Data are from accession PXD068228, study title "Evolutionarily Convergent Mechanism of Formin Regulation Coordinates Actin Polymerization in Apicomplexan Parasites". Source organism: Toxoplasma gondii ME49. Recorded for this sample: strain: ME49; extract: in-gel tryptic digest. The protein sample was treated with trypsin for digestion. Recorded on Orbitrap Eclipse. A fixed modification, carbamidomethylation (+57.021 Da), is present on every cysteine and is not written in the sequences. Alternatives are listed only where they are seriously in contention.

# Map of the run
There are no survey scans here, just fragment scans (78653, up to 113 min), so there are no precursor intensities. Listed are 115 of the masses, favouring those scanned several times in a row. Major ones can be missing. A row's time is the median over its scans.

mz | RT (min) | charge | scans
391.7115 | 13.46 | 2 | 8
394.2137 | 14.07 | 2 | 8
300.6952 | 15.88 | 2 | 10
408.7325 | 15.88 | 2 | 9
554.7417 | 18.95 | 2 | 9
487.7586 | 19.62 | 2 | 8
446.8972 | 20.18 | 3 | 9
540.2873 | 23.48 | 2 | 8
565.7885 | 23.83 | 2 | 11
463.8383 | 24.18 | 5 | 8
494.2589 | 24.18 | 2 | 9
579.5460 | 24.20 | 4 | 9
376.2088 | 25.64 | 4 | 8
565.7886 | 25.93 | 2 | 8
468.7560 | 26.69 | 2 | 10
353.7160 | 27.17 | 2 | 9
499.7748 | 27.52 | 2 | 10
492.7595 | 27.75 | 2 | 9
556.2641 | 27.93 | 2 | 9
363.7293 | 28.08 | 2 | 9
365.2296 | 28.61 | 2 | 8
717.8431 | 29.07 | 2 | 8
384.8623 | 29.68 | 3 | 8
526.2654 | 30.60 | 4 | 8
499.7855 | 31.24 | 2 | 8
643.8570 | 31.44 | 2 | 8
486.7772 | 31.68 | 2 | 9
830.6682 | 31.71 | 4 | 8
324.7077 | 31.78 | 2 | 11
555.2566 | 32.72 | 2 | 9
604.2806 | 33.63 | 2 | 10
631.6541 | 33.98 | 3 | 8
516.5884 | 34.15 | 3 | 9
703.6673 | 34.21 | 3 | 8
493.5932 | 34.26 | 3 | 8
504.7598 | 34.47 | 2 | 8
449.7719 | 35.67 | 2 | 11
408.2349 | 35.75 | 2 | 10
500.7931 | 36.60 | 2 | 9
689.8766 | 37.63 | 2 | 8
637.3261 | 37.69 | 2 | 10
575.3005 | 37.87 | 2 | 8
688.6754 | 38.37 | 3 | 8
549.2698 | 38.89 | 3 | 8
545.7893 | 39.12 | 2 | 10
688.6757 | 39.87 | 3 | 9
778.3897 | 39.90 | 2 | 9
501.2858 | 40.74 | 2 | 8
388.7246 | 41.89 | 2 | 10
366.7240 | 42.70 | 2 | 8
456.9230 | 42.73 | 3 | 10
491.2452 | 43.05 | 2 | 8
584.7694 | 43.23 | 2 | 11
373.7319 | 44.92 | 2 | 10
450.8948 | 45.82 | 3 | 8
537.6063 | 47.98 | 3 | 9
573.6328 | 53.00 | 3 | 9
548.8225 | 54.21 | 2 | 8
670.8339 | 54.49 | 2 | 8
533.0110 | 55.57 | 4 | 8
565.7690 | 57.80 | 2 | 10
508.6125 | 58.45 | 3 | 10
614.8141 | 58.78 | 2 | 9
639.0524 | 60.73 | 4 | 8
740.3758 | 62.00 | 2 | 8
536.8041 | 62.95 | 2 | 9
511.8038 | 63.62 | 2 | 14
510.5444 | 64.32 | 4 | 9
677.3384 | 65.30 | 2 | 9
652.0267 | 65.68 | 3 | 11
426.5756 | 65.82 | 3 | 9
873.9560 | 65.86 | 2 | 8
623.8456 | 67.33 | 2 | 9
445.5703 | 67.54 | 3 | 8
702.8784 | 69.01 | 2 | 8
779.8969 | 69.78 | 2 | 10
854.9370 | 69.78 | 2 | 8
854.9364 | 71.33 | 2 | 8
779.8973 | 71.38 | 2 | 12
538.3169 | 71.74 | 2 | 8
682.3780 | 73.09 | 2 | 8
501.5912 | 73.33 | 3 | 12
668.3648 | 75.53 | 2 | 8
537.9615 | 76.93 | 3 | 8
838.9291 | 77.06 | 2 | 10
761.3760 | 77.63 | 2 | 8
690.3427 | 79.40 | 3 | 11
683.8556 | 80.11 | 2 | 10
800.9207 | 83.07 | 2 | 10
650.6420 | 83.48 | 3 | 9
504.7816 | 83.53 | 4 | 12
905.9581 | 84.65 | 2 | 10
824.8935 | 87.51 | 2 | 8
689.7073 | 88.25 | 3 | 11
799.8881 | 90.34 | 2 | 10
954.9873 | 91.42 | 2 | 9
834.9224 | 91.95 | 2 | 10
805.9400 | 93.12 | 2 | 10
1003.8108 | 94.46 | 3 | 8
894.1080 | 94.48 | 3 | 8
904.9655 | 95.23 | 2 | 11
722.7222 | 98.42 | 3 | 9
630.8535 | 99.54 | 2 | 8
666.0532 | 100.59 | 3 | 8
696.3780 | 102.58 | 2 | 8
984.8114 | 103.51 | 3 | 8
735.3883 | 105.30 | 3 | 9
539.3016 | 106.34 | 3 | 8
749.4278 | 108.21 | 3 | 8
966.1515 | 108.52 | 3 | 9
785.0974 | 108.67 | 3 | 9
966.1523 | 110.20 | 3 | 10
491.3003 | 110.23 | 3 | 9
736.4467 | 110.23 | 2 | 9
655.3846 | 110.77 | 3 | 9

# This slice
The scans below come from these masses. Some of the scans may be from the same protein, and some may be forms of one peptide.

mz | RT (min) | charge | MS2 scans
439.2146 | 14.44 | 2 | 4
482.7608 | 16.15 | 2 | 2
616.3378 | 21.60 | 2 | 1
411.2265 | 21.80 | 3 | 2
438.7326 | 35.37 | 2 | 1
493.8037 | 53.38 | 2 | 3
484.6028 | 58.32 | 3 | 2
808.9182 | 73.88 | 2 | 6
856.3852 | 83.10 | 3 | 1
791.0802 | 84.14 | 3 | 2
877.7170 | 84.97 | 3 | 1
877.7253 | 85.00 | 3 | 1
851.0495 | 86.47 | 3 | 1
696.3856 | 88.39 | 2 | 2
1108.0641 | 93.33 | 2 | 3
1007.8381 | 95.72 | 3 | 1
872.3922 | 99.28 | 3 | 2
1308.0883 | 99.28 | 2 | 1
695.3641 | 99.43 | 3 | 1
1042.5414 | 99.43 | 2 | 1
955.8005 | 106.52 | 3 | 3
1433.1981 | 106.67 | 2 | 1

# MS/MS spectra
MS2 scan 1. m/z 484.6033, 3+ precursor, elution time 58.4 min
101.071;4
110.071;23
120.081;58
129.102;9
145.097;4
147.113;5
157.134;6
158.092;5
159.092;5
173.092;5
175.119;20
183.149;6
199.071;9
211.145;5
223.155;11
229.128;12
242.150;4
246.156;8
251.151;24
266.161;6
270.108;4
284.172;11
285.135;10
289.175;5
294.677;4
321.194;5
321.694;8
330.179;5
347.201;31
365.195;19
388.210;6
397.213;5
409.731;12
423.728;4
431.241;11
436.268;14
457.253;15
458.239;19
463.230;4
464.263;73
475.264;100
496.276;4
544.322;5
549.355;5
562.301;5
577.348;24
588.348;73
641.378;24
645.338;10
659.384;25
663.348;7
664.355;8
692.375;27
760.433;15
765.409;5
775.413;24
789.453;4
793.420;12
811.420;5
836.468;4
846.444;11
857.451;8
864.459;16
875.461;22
Match: HLNVLDTAIQTAR
Posterior probability: 99%
Protein: Anonymous antigen-1, putative (TGME49_312630, S8ERI9)
Assignments:
  101.071 imm(Q)
  110.071 imm(H)
  145.097 TA-28 internal
  158.092 y1-17
  173.092 TA internal
  175.119 y1
  223.155 a2
  229.128 y2-17
  242.150 IQ internal
  246.156 y2
  251.151 b2
  289.175 b5(2+)
  294.677 y5(2+)
  321.194 y6-18(2+)
  330.179 y3-17
  347.201 y3
  365.195 b3
  388.210 b7-18(2+)
  397.213 b7(2+)
  423.728 b8-18(2+)
  436.268 a4
  457.253 y4-18
  458.239 y4-17
  464.263 b4
  475.264 y4
  549.355 a5
  577.348 b5
  588.348 y5
  641.378 y6-18
  659.384 y6
  692.375 b6
  760.433 y7
  775.413 b7-18
  793.420 b7
  836.468 a8
  846.444 b8-18
  857.451 y8-18
  864.459 b8
  875.461 y8

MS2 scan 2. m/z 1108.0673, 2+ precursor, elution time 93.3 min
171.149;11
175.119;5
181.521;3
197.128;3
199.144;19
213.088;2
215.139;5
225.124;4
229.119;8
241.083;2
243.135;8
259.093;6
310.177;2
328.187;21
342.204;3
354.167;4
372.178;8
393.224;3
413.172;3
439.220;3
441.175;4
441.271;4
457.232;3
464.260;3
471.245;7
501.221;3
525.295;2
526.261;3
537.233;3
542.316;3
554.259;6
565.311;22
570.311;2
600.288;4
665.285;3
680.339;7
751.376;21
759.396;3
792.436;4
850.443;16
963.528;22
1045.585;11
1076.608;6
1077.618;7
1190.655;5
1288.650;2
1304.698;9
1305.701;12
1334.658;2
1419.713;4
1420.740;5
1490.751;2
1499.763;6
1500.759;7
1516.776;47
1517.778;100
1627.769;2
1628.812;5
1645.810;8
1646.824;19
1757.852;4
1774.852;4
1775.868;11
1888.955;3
Match: VVELEEPDNNILVADTAAFR
Posterior probability: 99%
Protein: Anonymous antigen-1, putative (TGME49_312630, S8ERI9)
Assignments:
  171.149 a2
  175.119 y1
  199.144 b2
  213.088 PD internal
  215.139 EL-28 internal
  225.124 EL-18 internal
  229.119 VE internal
  241.083 EE-18 internal
  243.135 EL internal
  259.093 EE internal
  310.177 b3-18
  328.187 b3
  342.204 VEL internal
  354.167 ELE-18 internal
  372.178 ELE internal
  393.224 y3
  441.175 PDNN internal
  441.271 b4
  464.260 y4
  471.245 VELE internal
  501.221 ELEE internal
  542.316 a5
  554.259 PDNNI internal
  565.311 y5
  570.311 b5
  680.339 y6
  751.376 y7
  850.443 y8
  963.528 y9
  1076.608 y10
  1077.618 y10+i
  1190.655 y11
  1304.698 y12
  1305.701 y12+i
  1419.713 y13
  1499.763 y14-17
  1500.759 y14-17+i
  1516.776 y14
  1517.778 b14-18
  1645.810 y15
  1757.852 y16-17
  1774.852 y16

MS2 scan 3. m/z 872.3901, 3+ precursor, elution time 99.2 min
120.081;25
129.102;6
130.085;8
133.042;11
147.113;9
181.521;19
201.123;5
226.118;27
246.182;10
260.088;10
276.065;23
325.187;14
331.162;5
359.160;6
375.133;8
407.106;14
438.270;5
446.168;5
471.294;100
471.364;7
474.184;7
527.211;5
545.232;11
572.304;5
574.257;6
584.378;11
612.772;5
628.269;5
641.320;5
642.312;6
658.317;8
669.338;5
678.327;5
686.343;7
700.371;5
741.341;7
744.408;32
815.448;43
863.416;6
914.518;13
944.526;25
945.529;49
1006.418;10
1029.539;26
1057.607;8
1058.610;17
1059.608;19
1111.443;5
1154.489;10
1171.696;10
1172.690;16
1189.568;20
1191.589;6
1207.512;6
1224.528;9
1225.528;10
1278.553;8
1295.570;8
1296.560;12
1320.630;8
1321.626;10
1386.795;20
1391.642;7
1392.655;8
Match: ISGDGDLTSCFAAMCDVACLPQVK
Posterior probability: 99%
Protein: Anonymous antigen-1, putative (TGME49_312630, S8ERI9)
Assignments:
  120.081 imm(F)
  129.102 y1-18
  130.085 y1-17
  133.042 imm(C(cam))
  147.113 y1
  201.123 b2
  226.118 PQ internal
  246.182 y2
  276.065 CD internal
  325.187 PQV internal
  375.133 CDV internal
  407.106 MCD internal
  438.270 LPQV internal
  446.168 CDVA internal
  471.294 y4
  527.211 b6-18
  584.378 y5
  658.317 b7
  741.341 b8-18
  744.408 y6
  815.448 y7
  914.518 y8
  1006.418 b10
  1029.539 y9
  1189.568 y10
  1224.528 b12
  1225.528 b12+i
  1295.570 b13
  1320.630 y11
  1321.626 y11+i
  1391.642 y12
  1392.655 y12+i
Looks chimeric with: SDGVDVLLPTICVLNK, charge 2, m/z 871.97; its peaks: b3 260.088, b4 359.160, b5 474.184, y8 944.526, y9 1057.607

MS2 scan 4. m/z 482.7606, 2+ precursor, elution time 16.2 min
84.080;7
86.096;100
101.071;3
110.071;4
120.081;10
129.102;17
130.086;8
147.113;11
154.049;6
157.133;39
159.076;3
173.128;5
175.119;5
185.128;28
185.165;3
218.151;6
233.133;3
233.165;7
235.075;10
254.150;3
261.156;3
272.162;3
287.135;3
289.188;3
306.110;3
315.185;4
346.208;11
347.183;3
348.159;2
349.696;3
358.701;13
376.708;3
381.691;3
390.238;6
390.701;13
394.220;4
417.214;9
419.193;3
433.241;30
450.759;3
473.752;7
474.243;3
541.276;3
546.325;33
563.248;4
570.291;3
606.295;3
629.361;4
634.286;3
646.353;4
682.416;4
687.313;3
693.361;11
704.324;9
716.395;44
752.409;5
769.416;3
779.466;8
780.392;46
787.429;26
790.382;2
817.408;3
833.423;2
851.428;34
Match: IASM(ox)ISGAAK
Posterior probability: 99%
Protein: Anonymous antigen-1, putative (TGME49_312630, S8ERI9)
Assignments:
  84.080 imm(K-17)
  86.096 imm(L/I)
  129.102 y1-18
  130.086 y1-17
  147.113 y1
  157.133 a2
  159.076 AS internal
  185.128 b2
  218.151 y2
  235.075 SM(ox) internal
  254.150 b3-18
  272.162 b3
  287.135 SGAA internal
  289.188 y3
  306.110 ASM(ox) internal
  315.185 y7-64(2+)
  346.208 y4
  347.183 y7(2+)
  348.159 SM(ox)I internal
  358.701 y8-64(2+)
  381.691 y8-18(2+)
  390.701 y8(2+)
  417.214 y9-18(2+)
  419.193 b4
  433.241 y5
  450.759 prec-64(2+)
  473.752 prec-18(2+)
  474.243 prec-17(2+)
  546.325 y6
  629.361 y7-64
  693.361 y7
  716.395 y8-64
  780.392 y8
  787.429 y9-64
  833.423 y9-18
  851.428 y9

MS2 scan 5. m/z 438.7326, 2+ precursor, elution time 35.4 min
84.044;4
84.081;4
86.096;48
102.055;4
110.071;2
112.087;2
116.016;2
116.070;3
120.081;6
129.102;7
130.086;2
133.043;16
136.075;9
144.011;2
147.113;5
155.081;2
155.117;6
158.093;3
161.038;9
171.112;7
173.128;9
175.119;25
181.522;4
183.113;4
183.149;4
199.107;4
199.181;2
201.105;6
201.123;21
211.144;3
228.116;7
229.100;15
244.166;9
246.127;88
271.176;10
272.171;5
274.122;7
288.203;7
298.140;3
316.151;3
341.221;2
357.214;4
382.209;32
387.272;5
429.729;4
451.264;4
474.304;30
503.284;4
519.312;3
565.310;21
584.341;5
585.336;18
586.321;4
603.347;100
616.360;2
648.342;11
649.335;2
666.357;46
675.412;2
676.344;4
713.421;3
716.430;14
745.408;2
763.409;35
Match: CIESVLR
Posterior probability: 99%
Protein: Anonymous antigen-1, putative (TGME49_312630, S8ERI9)
Assignments:
  84.044 imm(E-18)
  86.096 imm(L/I)
  102.055 imm(E)
  112.087 imm(R-17)
  133.043 a1
  158.093 y1-17
  175.119 y1
  246.127 a2
  271.176 y2-17
  274.122 b2
  288.203 y2
  298.140 ESV-18 internal
  316.151 ESV internal
  387.272 y3
  429.729 prec-18(2+)
  474.304 y4
  585.336 y5-18
  586.321 y5-17
  603.347 y5
  716.430 y6

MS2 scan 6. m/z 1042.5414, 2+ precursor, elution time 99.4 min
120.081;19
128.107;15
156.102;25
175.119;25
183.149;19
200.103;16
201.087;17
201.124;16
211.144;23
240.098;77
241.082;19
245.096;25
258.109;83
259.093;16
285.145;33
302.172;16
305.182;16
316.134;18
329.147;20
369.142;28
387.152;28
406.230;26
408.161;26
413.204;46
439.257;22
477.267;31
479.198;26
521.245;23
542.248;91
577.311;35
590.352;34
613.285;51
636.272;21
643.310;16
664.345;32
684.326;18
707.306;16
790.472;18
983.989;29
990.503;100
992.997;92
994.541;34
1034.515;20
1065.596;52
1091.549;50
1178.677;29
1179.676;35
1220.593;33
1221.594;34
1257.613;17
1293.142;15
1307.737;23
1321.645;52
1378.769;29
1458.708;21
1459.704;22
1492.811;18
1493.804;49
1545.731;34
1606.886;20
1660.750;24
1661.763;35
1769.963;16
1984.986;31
Match: APM(ox)YLDAQIAGFTVLATSAK
Posterior probability: 99%
Protein: Anonymous antigen-1, putative (TGME49_312630, S8ERI9)
Assignments:
  120.081 imm(F)
  201.124 y2-17
  305.182 y3
  316.134 b3
  406.230 y4
  477.267 y5
  479.198 b4
  590.352 y6
  643.310 b6-64
  707.306 b6
  790.472 y8
  1065.596 y11
  1178.677 y12
  1179.676 y12+i
  1492.811 y15

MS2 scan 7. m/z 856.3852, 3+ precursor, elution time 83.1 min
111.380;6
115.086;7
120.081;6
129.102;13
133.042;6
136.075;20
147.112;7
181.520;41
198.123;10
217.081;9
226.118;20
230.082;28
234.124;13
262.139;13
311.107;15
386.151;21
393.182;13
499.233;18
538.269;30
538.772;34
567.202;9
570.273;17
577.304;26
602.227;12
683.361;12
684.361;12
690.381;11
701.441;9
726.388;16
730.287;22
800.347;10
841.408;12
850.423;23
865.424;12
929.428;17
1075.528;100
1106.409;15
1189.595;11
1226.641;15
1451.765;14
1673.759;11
Match: YM(ox)AGYQCTDATTLPQCIALMDK
Posterior probability: 99%
Protein: Anonymous antigen-1, putative (TGME49_312630, S8ERI9)
Assignments:
  129.102 y1-18
  133.042 imm(C(cam))
  136.075 imm(Y)
  147.112 y1
  198.123 PQ-28 internal
  217.081 TD internal
  226.118 PQ internal
  262.139 y2
  311.107 b2
  386.151 PQC internal
  393.182 y3
  499.233 LPQC internal
  538.269 y9(2+)
  538.772 y9(2+)+i
  570.273 PQCIA internal
  577.304 y5
  602.227 b5
  683.361 PQCIAL internal
  690.381 y6
  730.287 b6
  850.423 y7
  1075.528 y9
  1106.409 b9

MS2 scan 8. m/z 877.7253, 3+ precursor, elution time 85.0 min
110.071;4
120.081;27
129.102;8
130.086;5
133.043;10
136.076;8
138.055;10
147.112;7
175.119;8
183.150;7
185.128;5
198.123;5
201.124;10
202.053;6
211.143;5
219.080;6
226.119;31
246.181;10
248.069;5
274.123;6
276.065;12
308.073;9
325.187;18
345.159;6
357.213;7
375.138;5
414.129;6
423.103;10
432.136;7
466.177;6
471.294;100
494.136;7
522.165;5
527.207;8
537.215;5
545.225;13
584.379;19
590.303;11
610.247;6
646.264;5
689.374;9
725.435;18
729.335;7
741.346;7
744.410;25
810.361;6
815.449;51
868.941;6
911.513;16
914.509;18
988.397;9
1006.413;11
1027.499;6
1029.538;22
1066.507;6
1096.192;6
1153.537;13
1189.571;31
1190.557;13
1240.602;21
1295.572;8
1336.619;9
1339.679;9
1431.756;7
Compared with scan 3, this peptide measures about 16.01 Da heavier. Recurring here: scan 3's y2, y4, y5, y6, y7, y8, y9 and y10. Shifted by that mass: scan 3's y11 to 1336.619.
Match: ISGDGDLTSCFAAM(ox)CDVACLPQVK
Posterior probability: 99%
Protein: Anonymous antigen-1, putative (TGME49_312630, S8ERI9)
Assignments:
  120.081 imm(F)
  129.102 y1-18
  130.086 y1-17
  133.043 imm(C(cam))
  147.112 y1
  183.150 LP-28 internal
  198.123 PQ-28 internal
  201.124 b2
  211.143 LP internal
  219.080 AM(ox) internal
  226.119 PQ internal
  246.181 y2
  248.069 SC internal
  274.123 CL internal
  276.065 CD internal
  308.073 M(ox)C internal
  325.187 PQV internal
  345.159 ACL internal
  357.213 y3-17
  423.103 M(ox)CD internal
  466.177 SCFA internal
  471.294 y4
  494.136 AM(ox)CD internal
  527.207 b6-18
  545.225 b6
  584.379 y5
  741.346 b8-18
  744.410 y6
  815.449 y7
  914.509 y8
  988.397 b10-18
  1006.413 b10
  1029.538 y9
  1189.571 y10
  1295.572 b13
  1336.619 y11

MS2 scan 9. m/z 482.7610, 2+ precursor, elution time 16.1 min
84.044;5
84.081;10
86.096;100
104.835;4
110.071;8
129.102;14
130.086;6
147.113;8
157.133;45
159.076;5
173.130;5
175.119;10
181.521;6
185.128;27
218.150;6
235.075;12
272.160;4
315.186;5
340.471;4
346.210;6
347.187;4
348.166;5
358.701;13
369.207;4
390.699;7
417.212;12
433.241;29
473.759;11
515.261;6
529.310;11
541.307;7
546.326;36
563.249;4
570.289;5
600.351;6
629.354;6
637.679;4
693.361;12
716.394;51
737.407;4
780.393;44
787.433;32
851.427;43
The same precursor as scan 4 and at about the same time. Recurring here: that scan's y4, y5, y6, y7, y7(2+), y8, y8(2+) and y9.
Match: IASM(ox)ISGAAK
Posterior probability: 99%
Protein: Anonymous antigen-1, putative (TGME49_312630, S8ERI9)
Assignments:
  84.081 imm(K-17)
  86.096 imm(L/I)
  129.102 y1-18
  130.086 y1-17
  147.113 y1
  157.133 a2
  159.076 AS internal
  185.128 b2
  218.150 y2
  235.075 SM(ox) internal
  272.160 b3
  315.186 y7-64(2+)
  346.210 y4
  347.187 y7(2+)
  358.701 y8-64(2+)
  390.699 y8(2+)
  417.212 y9-18(2+)
  433.241 y5
  473.759 prec-18(2+)
  546.326 y6
  693.361 y7
  716.394 y8-64
  780.393 y8
  787.433 y9-64
  851.427 y9

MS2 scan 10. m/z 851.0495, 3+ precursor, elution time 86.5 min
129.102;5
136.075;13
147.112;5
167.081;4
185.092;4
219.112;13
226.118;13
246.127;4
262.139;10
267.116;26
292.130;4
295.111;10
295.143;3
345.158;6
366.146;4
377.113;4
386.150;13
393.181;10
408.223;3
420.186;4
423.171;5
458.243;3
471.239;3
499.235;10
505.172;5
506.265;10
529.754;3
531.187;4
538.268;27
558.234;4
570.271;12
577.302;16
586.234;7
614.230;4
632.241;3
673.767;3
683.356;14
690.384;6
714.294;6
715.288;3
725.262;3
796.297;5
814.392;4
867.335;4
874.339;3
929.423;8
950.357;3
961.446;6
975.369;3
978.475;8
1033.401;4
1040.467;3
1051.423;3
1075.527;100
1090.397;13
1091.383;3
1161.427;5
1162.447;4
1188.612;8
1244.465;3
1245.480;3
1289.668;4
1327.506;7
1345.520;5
Compared with scan 7, this peptide measures about 16.01 Da lighter. The peaks in common include scan 7's y1, y2, y3, y5, y6, y9 and y9(2+). Moved by the same mass: that scan's b5 to 586.234, b6 to 714.294, b9 to 1090.397.
Match: YMAGYQCTDATTLPQCIALMDK
Posterior probability: 99%
Protein: Anonymous antigen-1, putative (TGME49_312630, S8ERI9)
Assignments:
  129.102 y1-18
  136.075 imm(Y)
  147.112 y1
  226.118 PQ internal
  262.139 y2
  267.116 a2
  292.130 YQ internal
  295.111 b2
  345.158 CIA internal
  366.146 b3
  377.113 CTD internal
  386.150 PQC internal
  393.181 y3
  420.186 AGYQ internal
  423.171 b4
  458.243 CIAL internal
  499.235 LPQC internal
  505.172 QCTD internal
  506.265 y4
  529.754 y9-17(2+)
  538.268 y9(2+)
  570.271 PQCIA internal
  577.302 y5
  586.234 b5
  683.356 PQCIAL internal
  690.384 y6
  714.294 b6
  961.446 y8-17
  975.369 b8
  978.475 y8
  1075.527 y9
  1090.397 b9
  1161.427 b10
  1188.612 y10
  1244.465 b11-18
  1289.668 y11
  1345.520 b12-18

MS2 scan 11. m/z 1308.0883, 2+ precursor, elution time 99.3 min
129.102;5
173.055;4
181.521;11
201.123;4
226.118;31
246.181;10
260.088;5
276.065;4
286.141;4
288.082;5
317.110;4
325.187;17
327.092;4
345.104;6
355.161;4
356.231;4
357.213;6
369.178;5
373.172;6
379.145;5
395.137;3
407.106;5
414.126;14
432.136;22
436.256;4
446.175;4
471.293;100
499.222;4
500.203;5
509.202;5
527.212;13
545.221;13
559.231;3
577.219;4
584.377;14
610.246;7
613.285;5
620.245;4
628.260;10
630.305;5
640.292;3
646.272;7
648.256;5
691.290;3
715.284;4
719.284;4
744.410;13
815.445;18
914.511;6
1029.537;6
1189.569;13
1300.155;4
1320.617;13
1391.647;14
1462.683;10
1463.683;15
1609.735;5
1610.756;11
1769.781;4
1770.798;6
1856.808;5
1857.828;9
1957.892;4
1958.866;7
Same neutral mass as scan 3, in a different charge state and at about the same time. The peaks in common include scan 3's y5, y6, y7, y8, y9, y10, y11 and y12.
Match: ISGDGDLTSCFAAMCDVACLPQVK
Posterior probability: 99%
Protein: Anonymous antigen-1, putative (TGME49_312630, S8ERI9)
Assignments:
  129.102 y1-18
  173.055 GD internal
  201.123 b2
  226.118 PQ internal
  246.181 y2
  260.088 SGD internal
  276.065 CD internal
  286.141 GDL internal
  288.082 DGD internal
  317.110 SGDG internal
  325.187 PQV internal
  345.104 GDGD internal
  355.161 b4-18
  356.231 y3-18
  357.213 y3-17
  373.172 b4
  379.145 CFA internal
  395.137 SCF internal
  407.106 MCD internal
  471.293 y4
  527.212 b6-18
  545.221 b6
  584.377 y5
  640.292 b7-18
  744.410 y6
  815.445 y7
  914.511 y8
  1029.537 y9
  1189.569 y10
  1320.617 y11
  1391.647 y12
  1462.683 y13
  1463.683 y13+i
  1609.735 y14
  1769.781 y15
  1770.798 y15+i
  1856.808 y16

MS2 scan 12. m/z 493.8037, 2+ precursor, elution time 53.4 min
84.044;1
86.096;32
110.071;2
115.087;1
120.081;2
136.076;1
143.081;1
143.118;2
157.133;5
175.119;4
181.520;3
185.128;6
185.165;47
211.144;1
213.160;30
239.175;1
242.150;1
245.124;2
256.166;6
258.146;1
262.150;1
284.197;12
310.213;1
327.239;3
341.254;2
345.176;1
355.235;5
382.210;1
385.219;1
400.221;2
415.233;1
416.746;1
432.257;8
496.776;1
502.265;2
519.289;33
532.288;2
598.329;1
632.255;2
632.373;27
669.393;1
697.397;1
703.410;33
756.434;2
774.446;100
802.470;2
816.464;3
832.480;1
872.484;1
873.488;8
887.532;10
Match: VLAAISGLSR
Posterior probability: 99%
Protein: Anonymous antigen-1, putative (TGME49_312630, S8ERI9)
Assignments:
  86.096 imm(L/I)
  115.087 AA-28 internal
  143.081 AA internal
  157.133 LA-28 internal
  175.119 y1
  185.128 LA internal
  185.165 a2
  213.160 b2
  245.124 y2-17
  256.166 LAA internal
  258.146 ISG internal
  262.150 y2
  284.197 b3
  327.239 a4
  345.176 SGLS internal
  355.235 b4
  415.233 y4-17
  432.257 y4
  502.265 y5-17
  519.289 y5
  632.373 y6
  703.410 y7
  756.434 y8-18
  774.446 y8
  887.532 y9

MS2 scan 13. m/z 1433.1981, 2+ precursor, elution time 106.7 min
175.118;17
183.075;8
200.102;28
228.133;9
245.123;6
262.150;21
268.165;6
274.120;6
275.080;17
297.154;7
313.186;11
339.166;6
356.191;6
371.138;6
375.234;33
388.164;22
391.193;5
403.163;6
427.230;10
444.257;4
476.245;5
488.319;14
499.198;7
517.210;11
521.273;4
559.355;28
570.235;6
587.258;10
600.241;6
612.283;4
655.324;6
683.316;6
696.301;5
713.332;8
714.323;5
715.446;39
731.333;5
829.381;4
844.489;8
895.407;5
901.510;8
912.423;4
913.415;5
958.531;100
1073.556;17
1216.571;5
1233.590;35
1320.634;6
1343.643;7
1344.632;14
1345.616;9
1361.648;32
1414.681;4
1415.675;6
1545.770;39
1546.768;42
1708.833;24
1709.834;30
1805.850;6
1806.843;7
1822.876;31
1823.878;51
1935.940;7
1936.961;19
Match: AQLNCLETLNYLAQCDGGEGVAILSR
Posterior probability: 99%
Protein: Anonymous antigen-1, putative (TGME49_312630, S8ERI9)
Assignments:
  175.118 y1
  183.075 b2-17
  200.102 b2
  228.133 LN internal
  245.123 y2-17
  262.150 y2
  274.120 CL internal
  275.080 NC internal
  313.186 b3
  356.191 QLN internal
  375.234 y3
  388.164 LNC internal
  403.163 CLE internal
  427.230 b4
  488.319 y4
  517.210 NCLE internal
  559.355 y5
  570.235 b5-17
  587.258 b5
  683.316 b6-17
  715.446 y7
  829.381 b7
  844.489 y8
  901.510 y9
  912.423 b8-18
  913.415 b8-17
  958.531 y10
  1073.556 y11
  1216.571 y12-17
  1233.590 y12
  1320.634 b11
  1343.643 y13-18
  1344.632 y13-17
  1361.648 y13
  1414.681 y14-18
  1415.675 y14-18+i
  1545.770 y15
  1546.768 y15+i
  1708.833 y16
  1709.834 y16+i
  1805.850 y17-17
  1806.843 y17-17+i
  1822.876 y17
  1823.878 y17+i

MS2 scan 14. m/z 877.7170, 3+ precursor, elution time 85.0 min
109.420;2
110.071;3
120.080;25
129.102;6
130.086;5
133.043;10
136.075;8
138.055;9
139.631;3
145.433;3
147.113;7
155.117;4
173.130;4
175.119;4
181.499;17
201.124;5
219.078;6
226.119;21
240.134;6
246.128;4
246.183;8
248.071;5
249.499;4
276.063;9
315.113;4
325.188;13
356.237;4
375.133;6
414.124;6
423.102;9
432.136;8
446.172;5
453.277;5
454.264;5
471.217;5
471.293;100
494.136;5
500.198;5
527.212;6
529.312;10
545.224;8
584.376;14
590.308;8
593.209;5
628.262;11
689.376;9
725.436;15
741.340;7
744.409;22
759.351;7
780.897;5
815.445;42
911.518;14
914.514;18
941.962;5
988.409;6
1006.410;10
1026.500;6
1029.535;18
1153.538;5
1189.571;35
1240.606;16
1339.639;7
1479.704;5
The same precursor as scan 8 and at about the same time. Recurring here: that scan's y2, y4, y5, y6, y7, y8, y9 and y10.
Match: ISGDGDLTSCFAAM(ox)CDVACLPQVK
Posterior probability: 90%
Protein: Anonymous antigen-1, putative (TGME49_312630, S8ERI9)
Assignments:
  120.080 imm(F)
  129.102 y1-18
  130.086 y1-17
  133.043 imm(C(cam))
  147.113 y1
  173.130 a2
  201.124 b2
  219.078 AM(ox) internal
  226.119 PQ internal
  240.134 b3-18
  246.183 y2
  248.071 SC internal
  276.063 CD internal
  325.188 PQV internal
  375.133 CDV internal
  423.102 M(ox)CD internal
  446.172 CDVA internal
  454.264 y4-17
  471.293 y4
  494.136 AM(ox)CD internal
  527.212 b6-18
  545.224 b6
  584.376 y5
  741.340 b8-18
  744.409 y6
  759.351 b8
  815.445 y7
  914.514 y8
  988.409 b10-18
  1006.410 b10
  1029.535 y9
  1189.571 y10

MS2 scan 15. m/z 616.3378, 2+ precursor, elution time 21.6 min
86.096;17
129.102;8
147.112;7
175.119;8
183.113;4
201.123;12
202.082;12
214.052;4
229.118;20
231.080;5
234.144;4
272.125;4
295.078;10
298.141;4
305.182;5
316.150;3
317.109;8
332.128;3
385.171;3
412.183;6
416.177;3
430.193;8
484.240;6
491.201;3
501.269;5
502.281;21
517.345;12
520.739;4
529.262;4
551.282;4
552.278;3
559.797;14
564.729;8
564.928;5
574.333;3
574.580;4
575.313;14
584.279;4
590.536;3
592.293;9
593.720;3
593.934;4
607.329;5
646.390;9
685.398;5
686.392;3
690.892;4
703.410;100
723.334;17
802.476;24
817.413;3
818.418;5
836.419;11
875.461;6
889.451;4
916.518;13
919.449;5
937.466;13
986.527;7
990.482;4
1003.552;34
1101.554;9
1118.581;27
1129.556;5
Match: IDSNVGETLRK
Posterior probability: 99%
Protein: Anonymous antigen-1, putative (TGME49_312630, S8ERI9)
Assignments:
  86.096 imm(L/I)
  129.102 y1-18
  147.112 y1
  201.123 a2
  202.082 SN internal
  229.118 b2
  298.141 b3-18
  316.150 b3
  317.109 DSN internal
  412.183 b4-18
  416.177 DSNV internal
  430.193 b4
  501.269 a5
  502.281 y9(2+)
  517.345 y4
  529.262 b5
  551.282 y10-17(2+)
  559.797 y10(2+)
  607.329 prec-18(2+)
  646.390 y5
  685.398 y6-18
  703.410 y6
  802.476 y7
  916.518 y8
  986.527 y9-17
  1003.552 y9
  1101.554 y10-17
  1118.581 y10
Looks chimeric with: M(ox)M(ox)TIMSAEASK, charge 2, m/z 616.27; its peaks: y2 234.144, b2 295.078, y3 305.182, y6 592.293, y7 723.334, y8 836.419, y9 937.466

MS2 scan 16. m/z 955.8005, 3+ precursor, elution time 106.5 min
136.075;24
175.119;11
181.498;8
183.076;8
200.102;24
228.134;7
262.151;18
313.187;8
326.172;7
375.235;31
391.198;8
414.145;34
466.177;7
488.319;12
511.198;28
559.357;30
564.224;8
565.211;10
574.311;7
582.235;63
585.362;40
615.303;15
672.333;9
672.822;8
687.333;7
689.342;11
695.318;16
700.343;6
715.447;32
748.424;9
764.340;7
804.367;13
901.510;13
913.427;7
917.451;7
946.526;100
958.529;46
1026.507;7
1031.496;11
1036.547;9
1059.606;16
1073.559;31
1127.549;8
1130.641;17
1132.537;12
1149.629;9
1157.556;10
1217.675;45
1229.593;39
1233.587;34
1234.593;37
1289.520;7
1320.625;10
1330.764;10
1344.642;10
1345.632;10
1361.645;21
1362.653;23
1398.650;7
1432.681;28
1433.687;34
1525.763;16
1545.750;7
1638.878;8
The same neutral mass as scan 13, at another charge and at about the same time. Shared peaks include that scan's y5, y7, y9, y10, y11, y12, y13 and y15.
Match: AQLNCLETLNYLAQCDGGEGVAILSR
Posterior probability: 99%
Protein: Anonymous antigen-1, putative (TGME49_312630, S8ERI9)
Assignments:
  136.075 imm(Y)
  175.119 y1
  183.076 b2-17
  200.102 b2
  228.134 LN internal
  262.151 y2
  313.187 b3
  375.235 y3
  391.198 LNY internal
  488.319 y4
  559.357 y5
  672.822 y13-17(2+)
  700.343 b6
  715.447 y7
  901.510 y9
  958.529 y10
  1073.559 y11
  1157.556 b10
  1233.587 y12
  1234.593 y12+i
  1320.625 b11
  1361.645 y13
  1362.653 y13+i
  1432.681 y14
  1433.687 y14+i
  1545.750 y15

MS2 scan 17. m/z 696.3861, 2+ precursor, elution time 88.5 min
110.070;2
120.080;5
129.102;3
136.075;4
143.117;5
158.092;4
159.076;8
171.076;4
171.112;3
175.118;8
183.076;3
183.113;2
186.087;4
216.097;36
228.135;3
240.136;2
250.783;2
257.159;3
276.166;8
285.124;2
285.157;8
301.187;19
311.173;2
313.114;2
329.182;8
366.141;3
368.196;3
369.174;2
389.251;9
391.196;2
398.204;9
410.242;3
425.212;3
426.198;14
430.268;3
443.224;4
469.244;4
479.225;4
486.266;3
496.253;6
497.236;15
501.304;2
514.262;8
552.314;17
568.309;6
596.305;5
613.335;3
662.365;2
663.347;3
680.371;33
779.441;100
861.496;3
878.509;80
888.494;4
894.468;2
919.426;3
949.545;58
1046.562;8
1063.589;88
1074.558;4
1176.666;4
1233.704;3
Match: TGGLNAVVQYLTR
Posterior probability: 99%
Protein: Anonymous antigen-1, putative (TGME49_312630, S8ERI9)
Assignments:
  136.075 imm(Y)
  143.117 GL-28 internal
  158.092 y1-17
  159.076 b2
  171.112 GL internal
  175.118 y1
  186.087 NA internal
  216.097 b3
  228.135 LN internal
  276.166 y2
  285.157 GLN internal
  301.187 a4
  311.173 b4-18
  329.182 b4
  389.251 y3
  391.196 VQY internal
  425.212 b5-18
  426.198 b5-17
  443.224 b5
  486.266 a6
  496.253 b6-18
  497.236 b6-17
  514.262 b6
  552.314 y4
  596.305 b7-17
  613.335 b7
  662.365 y5-18
  663.347 y5-17
  680.371 y5
  779.441 y6
  878.509 y7
  949.545 y8
  1046.562 y9-17
  1063.589 y9
  1176.666 y10
  1233.704 y11

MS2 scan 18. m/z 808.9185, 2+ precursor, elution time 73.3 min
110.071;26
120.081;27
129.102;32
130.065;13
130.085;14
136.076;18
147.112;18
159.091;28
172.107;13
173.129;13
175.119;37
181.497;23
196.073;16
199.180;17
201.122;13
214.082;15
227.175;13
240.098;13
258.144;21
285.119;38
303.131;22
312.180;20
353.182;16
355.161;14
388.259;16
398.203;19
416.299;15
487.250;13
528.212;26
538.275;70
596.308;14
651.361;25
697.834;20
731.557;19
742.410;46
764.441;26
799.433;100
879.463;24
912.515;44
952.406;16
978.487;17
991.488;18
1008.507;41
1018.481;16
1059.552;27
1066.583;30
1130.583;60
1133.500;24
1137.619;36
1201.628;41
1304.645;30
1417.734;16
Match: GSSALAAM(ox)IGPEQLQK
Posterior probability: 99%
Protein: Anonymous antigen-1, putative (TGME49_312630, S8ERI9)
Assignments:
  129.102 y1-18
  130.085 y1-17
  147.112 y1
  214.082 b3-18
  258.144 y2-17
  285.119 b4-18
  303.131 b4
  355.161 PEQ internal
  388.259 y3
  398.203 b5-18
  487.250 b6
  596.308 PEQLQ internal
  742.410 y6
  799.433 y7
  912.515 y8
  1059.552 y9
  1130.583 y10
  1201.628 y11
Looks chimeric with: KNTCAQSIDDPWEDIIPEHR, charge 3, m/z 808.71; its peaks: y1 175.119, y2 312.180, y4 538.275, y5 651.361, y6 764.441, y8 1008.507

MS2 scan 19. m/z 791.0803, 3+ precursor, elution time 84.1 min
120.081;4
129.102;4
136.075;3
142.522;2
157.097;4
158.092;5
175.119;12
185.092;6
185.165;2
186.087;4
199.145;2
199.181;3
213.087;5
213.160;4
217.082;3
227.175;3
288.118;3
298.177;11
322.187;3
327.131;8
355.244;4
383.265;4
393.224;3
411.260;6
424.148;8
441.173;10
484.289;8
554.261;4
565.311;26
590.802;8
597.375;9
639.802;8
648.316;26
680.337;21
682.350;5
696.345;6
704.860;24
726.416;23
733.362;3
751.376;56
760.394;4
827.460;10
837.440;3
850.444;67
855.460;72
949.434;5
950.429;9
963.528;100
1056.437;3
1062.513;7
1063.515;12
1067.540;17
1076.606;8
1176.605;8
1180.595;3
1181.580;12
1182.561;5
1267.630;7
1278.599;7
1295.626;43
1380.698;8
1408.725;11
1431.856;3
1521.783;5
Compared with scan 2, this peptide measures about 156.10 Da heavier. Shared peaks include that scan's y1, y3, y5, y6, y7, y8, y9 and y10. Shifted by that mass: that scan's b2 to 355.244 (b3 here), b3 to 484.289 (b4 here), b4 to 597.375 (b5 here), b5 to 726.416 (b6 here).
Match: RVVELEEPDNNILVADTAAFR
Posterior probability: 99%
Protein: Anonymous antigen-1, putative (TGME49_312630, S8ERI9)
Assignments:
  120.081 b2-17(2+)
  158.092 y1-17
  175.119 y1
  185.092 PD-28 internal
  185.165 LV-28 internal
  199.145 VV internal
  199.181 IL-28 internal
  213.087 PD internal
  213.160 LV internal
  217.082 DT internal
  227.175 IL internal
  288.118 ADT internal
  322.187 y2
  327.131 PDN internal
  355.244 b3
  393.224 y3
  441.173 PDNN internal
  484.289 b4
  554.261 PDNNI internal
  565.311 y5
  597.375 b5
  639.802 b11-17(2+)
  648.316 b11(2+)
  680.337 y6
  696.345 b12-17(2+)
  704.860 b12(2+)
  726.416 b6
  733.362 y7-18
  751.376 y7
  827.460 a7
  837.440 b7-18
  850.444 y8
  855.460 b7
  963.528 y9
  1067.540 b9
  1076.606 y10
  1181.580 b10
  1267.630 a11
  1278.599 b11-17
  1295.626 b11
  1521.783 b13

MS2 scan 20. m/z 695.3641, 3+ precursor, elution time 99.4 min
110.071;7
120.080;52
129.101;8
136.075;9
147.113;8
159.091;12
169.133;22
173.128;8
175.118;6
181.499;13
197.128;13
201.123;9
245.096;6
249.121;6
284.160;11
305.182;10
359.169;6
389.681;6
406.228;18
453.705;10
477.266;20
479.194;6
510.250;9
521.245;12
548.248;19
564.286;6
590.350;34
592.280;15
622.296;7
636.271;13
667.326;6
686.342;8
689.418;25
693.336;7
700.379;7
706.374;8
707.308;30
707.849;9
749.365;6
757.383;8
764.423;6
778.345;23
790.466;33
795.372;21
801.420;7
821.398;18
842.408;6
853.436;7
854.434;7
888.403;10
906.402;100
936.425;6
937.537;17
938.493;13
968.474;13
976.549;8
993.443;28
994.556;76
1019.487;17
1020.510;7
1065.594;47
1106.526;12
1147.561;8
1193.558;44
Same neutral mass as scan 6, in a different charge state and at about the same time. Recurring here: scan 6's b4, b6, y3, y4, y5, y6, y8 and y11.
Match: APM(ox)YLDAQIAGFTVLATSAK
Posterior probability: 99%
Protein: Anonymous antigen-1, putative (TGME49_312630, S8ERI9)
Assignments:
  120.080 imm(F)
  129.101 y1-18
  136.075 imm(Y)
  147.113 y1
  201.123 y2-17
  245.096 PM(ox) internal
  249.121 FT internal
  305.182 y3
  406.228 y4
  477.266 y5
  479.194 b4
  521.245 PM(ox)YL internal
  564.286 a5
  590.350 y6
  592.280 b5
  636.271 PM(ox)YLD internal
  689.418 y7
  707.308 b6
  778.345 b7
  790.466 y8
  842.408 b8-64
  906.402 b8
  937.537 y9
  976.549 y10-18
  994.556 y10
  1019.487 b9
  1065.594 y11

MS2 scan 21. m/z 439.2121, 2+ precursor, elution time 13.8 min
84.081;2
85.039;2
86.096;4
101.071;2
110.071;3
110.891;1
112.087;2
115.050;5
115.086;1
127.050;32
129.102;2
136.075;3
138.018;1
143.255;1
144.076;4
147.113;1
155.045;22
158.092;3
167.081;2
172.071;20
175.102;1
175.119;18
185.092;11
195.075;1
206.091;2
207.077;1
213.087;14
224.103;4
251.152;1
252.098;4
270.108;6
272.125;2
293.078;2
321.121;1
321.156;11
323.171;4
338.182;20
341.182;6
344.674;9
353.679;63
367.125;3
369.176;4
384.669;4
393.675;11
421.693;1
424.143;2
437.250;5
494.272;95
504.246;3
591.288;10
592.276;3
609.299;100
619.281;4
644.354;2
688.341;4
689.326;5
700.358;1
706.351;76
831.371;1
Match: GNPDGVYR
Posterior probability: 99%
Protein: Anonymous antigen-1, putative (TGME49_312630, S8ERI9)
Assignments:
  112.087 imm(R-17)
  136.075 imm(Y)
  144.076 a2
  155.045 b2-17
  158.092 y1-17
  172.071 b2
  175.119 y1
  185.092 PD-28 internal
  213.087 PD internal
  252.098 b3-17
  270.108 PDG internal
  272.125 DGV internal
  321.156 y2-17
  338.182 y2
  344.674 y6-18(2+)
  353.679 y6(2+)
  367.125 b4-17
  369.176 PDGV internal
  424.143 b5-17
  437.250 y3
  494.272 y4
  591.288 y5-18
  592.276 y5-17
  609.299 y5
  688.341 y6-18
  689.326 y6-17
  706.351 y6

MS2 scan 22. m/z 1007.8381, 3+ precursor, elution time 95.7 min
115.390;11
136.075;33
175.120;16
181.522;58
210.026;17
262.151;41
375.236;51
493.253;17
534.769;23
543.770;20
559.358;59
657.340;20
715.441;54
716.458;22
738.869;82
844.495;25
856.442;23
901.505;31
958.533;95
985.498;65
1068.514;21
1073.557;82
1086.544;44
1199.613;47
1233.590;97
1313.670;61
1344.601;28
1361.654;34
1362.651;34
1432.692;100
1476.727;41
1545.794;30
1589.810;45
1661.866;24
Relative to scan 13, this peptide measures about 156.11 Da heavier. Recurring here: that scan's y7, y8, y9, y10, y11, y12, y13 and y15. Moved by the same mass: scan 13's b7 to 985.498 (b8 here), b11 to 1476.727 (b12 here).
Match: RAQLNCLETLNYLAQCDGGEGVAILSR
Posterior probability: 99%
Protein: Anonymous antigen-1, putative (TGME49_312630, S8ERI9)
Assignments:
  136.075 imm(Y)
  175.120 y1
  262.151 y2
  375.236 y3
  493.253 b8(2+)
  534.769 b9-18(2+)
  543.770 b9(2+)
  559.358 y5
  657.340 b11(2+)
  715.441 y7
  738.869 b12(2+)
  844.495 y8
  856.442 b7
  901.505 y9
  958.533 y10
  985.498 b8
  1068.514 b9-18
  1073.557 y11
  1086.544 b9
  1199.613 b10
  1233.590 y12
  1313.670 b11
  1344.601 y13-17
  1361.654 y13
  1362.651 y13+i
  1432.692 y14
  1476.727 b12
  1545.794 y15
  1589.810 b13

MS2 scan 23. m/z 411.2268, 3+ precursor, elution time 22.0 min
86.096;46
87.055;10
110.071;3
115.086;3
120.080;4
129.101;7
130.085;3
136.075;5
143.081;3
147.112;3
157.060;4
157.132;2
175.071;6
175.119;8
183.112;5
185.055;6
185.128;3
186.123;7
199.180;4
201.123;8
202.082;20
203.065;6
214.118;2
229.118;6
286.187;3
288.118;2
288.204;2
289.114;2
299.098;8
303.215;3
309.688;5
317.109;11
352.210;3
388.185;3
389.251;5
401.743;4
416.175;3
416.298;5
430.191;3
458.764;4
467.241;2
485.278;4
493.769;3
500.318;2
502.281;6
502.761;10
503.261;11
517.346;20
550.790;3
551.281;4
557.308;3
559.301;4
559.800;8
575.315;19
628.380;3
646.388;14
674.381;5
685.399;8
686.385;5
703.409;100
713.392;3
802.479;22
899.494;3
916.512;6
Same neutral mass as scan 15, at another charge and at about the same time. Shared peaks include scan 15's b4, y1, y4, y5, y6, y7, y9(2+) and y10(2+).
Match: IDSNVGETLRK
Posterior probability: 99%
Protein: Anonymous antigen-1, putative (TGME49_312630, S8ERI9)
Assignments:
  86.096 imm(L/I)
  87.055 imm(N)
  129.101 y1-18
  130.085 y1-17
  147.112 y1
  175.071 DS-28 internal
  185.055 DS-18 internal
  186.123 NV-28 internal
  201.123 a2
  202.082 SN internal
  203.065 DS internal
  214.118 NV internal
  229.118 b2
  286.187 y2-17
  288.118 GET internal
  299.098 DSN-18 internal
  303.215 y2
  317.109 DSN internal
  352.210 y6(2+)
  401.743 y7(2+)
  416.175 DSNV internal
  416.298 y3
  430.191 b4
  458.764 y8(2+)
  493.769 y9-17(2+)
  500.318 y4-17
  502.281 y9(2+)
  517.346 y4
  550.790 y10-18(2+)
  551.281 y10-17(2+)
  559.800 y10(2+)
  628.380 y5-18
  646.388 y5
  685.399 y6-18
  686.385 y6-17
  703.409 y6
  802.479 y7
  899.494 y8-17

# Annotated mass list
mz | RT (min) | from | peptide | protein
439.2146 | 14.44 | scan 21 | GNPDGVYR | Anonymous antigen-1, putative (S8ERI9)
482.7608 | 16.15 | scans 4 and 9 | IASM(ox)ISGAAK | Anonymous antigen-1, putative (S8ERI9)
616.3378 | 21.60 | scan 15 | IDSNVGETLRK | Anonymous antigen-1, putative (S8ERI9)
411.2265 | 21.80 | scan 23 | IDSNVGETLRK | Anonymous antigen-1, putative (S8ERI9)
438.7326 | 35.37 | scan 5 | CIESVLR | Anonymous antigen-1, putative (S8ERI9)
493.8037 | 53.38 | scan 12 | VLAAISGLSR | Anonymous antigen-1, putative (S8ERI9)
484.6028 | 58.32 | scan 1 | HLNVLDTAIQTAR | Anonymous antigen-1, putative (S8ERI9)
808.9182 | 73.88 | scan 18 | GSSALAAM(ox)IGPEQLQK | Anonymous antigen-1, putative (S8ERI9)
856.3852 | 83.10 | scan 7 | YM(ox)AGYQCTDATTLPQCIALMDK | Anonymous antigen-1, putative (S8ERI9)
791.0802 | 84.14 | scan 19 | RVVELEEPDNNILVADTAAFR | Anonymous antigen-1, putative (S8ERI9)
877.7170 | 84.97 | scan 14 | ISGDGDLTSCFAAM(ox)CDVACLPQVK | Anonymous antigen-1, putative (S8ERI9)
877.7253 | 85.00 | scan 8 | ISGDGDLTSCFAAM(ox)CDVACLPQVK | Anonymous antigen-1, putative (S8ERI9)
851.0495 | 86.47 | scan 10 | YMAGYQCTDATTLPQCIALMDK | Anonymous antigen-1, putative (S8ERI9)
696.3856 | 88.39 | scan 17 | TGGLNAVVQYLTR | Anonymous antigen-1, putative (S8ERI9)
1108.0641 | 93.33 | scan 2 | VVELEEPDNNILVADTAAFR | Anonymous antigen-1, putative (S8ERI9)
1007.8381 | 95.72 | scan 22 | RAQLNCLETLNYLAQCDGGEGVAILSR | Anonymous antigen-1, putative (S8ERI9)
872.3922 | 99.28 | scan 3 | ISGDGDLTSCFAAMCDVACLPQVK | Anonymous antigen-1, putative (S8ERI9)
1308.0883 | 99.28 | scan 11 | ISGDGDLTSCFAAMCDVACLPQVK | Anonymous antigen-1, putative (S8ERI9)
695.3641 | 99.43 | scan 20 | APM(ox)YLDAQIAGFTVLATSAK | Anonymous antigen-1, putative (S8ERI9)
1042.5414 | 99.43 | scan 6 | APM(ox)YLDAQIAGFTVLATSAK | Anonymous antigen-1, putative (S8ERI9)
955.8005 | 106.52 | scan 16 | AQLNCLETLNYLAQCDGGEGVAILSR | Anonymous antigen-1, putative (S8ERI9)
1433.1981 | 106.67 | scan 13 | AQLNCLETLNYLAQCDGGEGVAILSR | Anonymous antigen-1, putative (S8ERI9)

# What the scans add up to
- Scans 1, 2, 3, 4, 5, 6, 7, 8, 9, 10, 11, 12, 13, 14, 15, 16, 17, 18, 19, 20, 21, 22 and 23: 15 peptides of Anonymous antigen-1, putative (TGME49_312630, S8ERI9). These scans cover residues 223-244, 255-270, 332-341, 570-600, 649-693, 710-716 and 726-796 of its 2639 residues.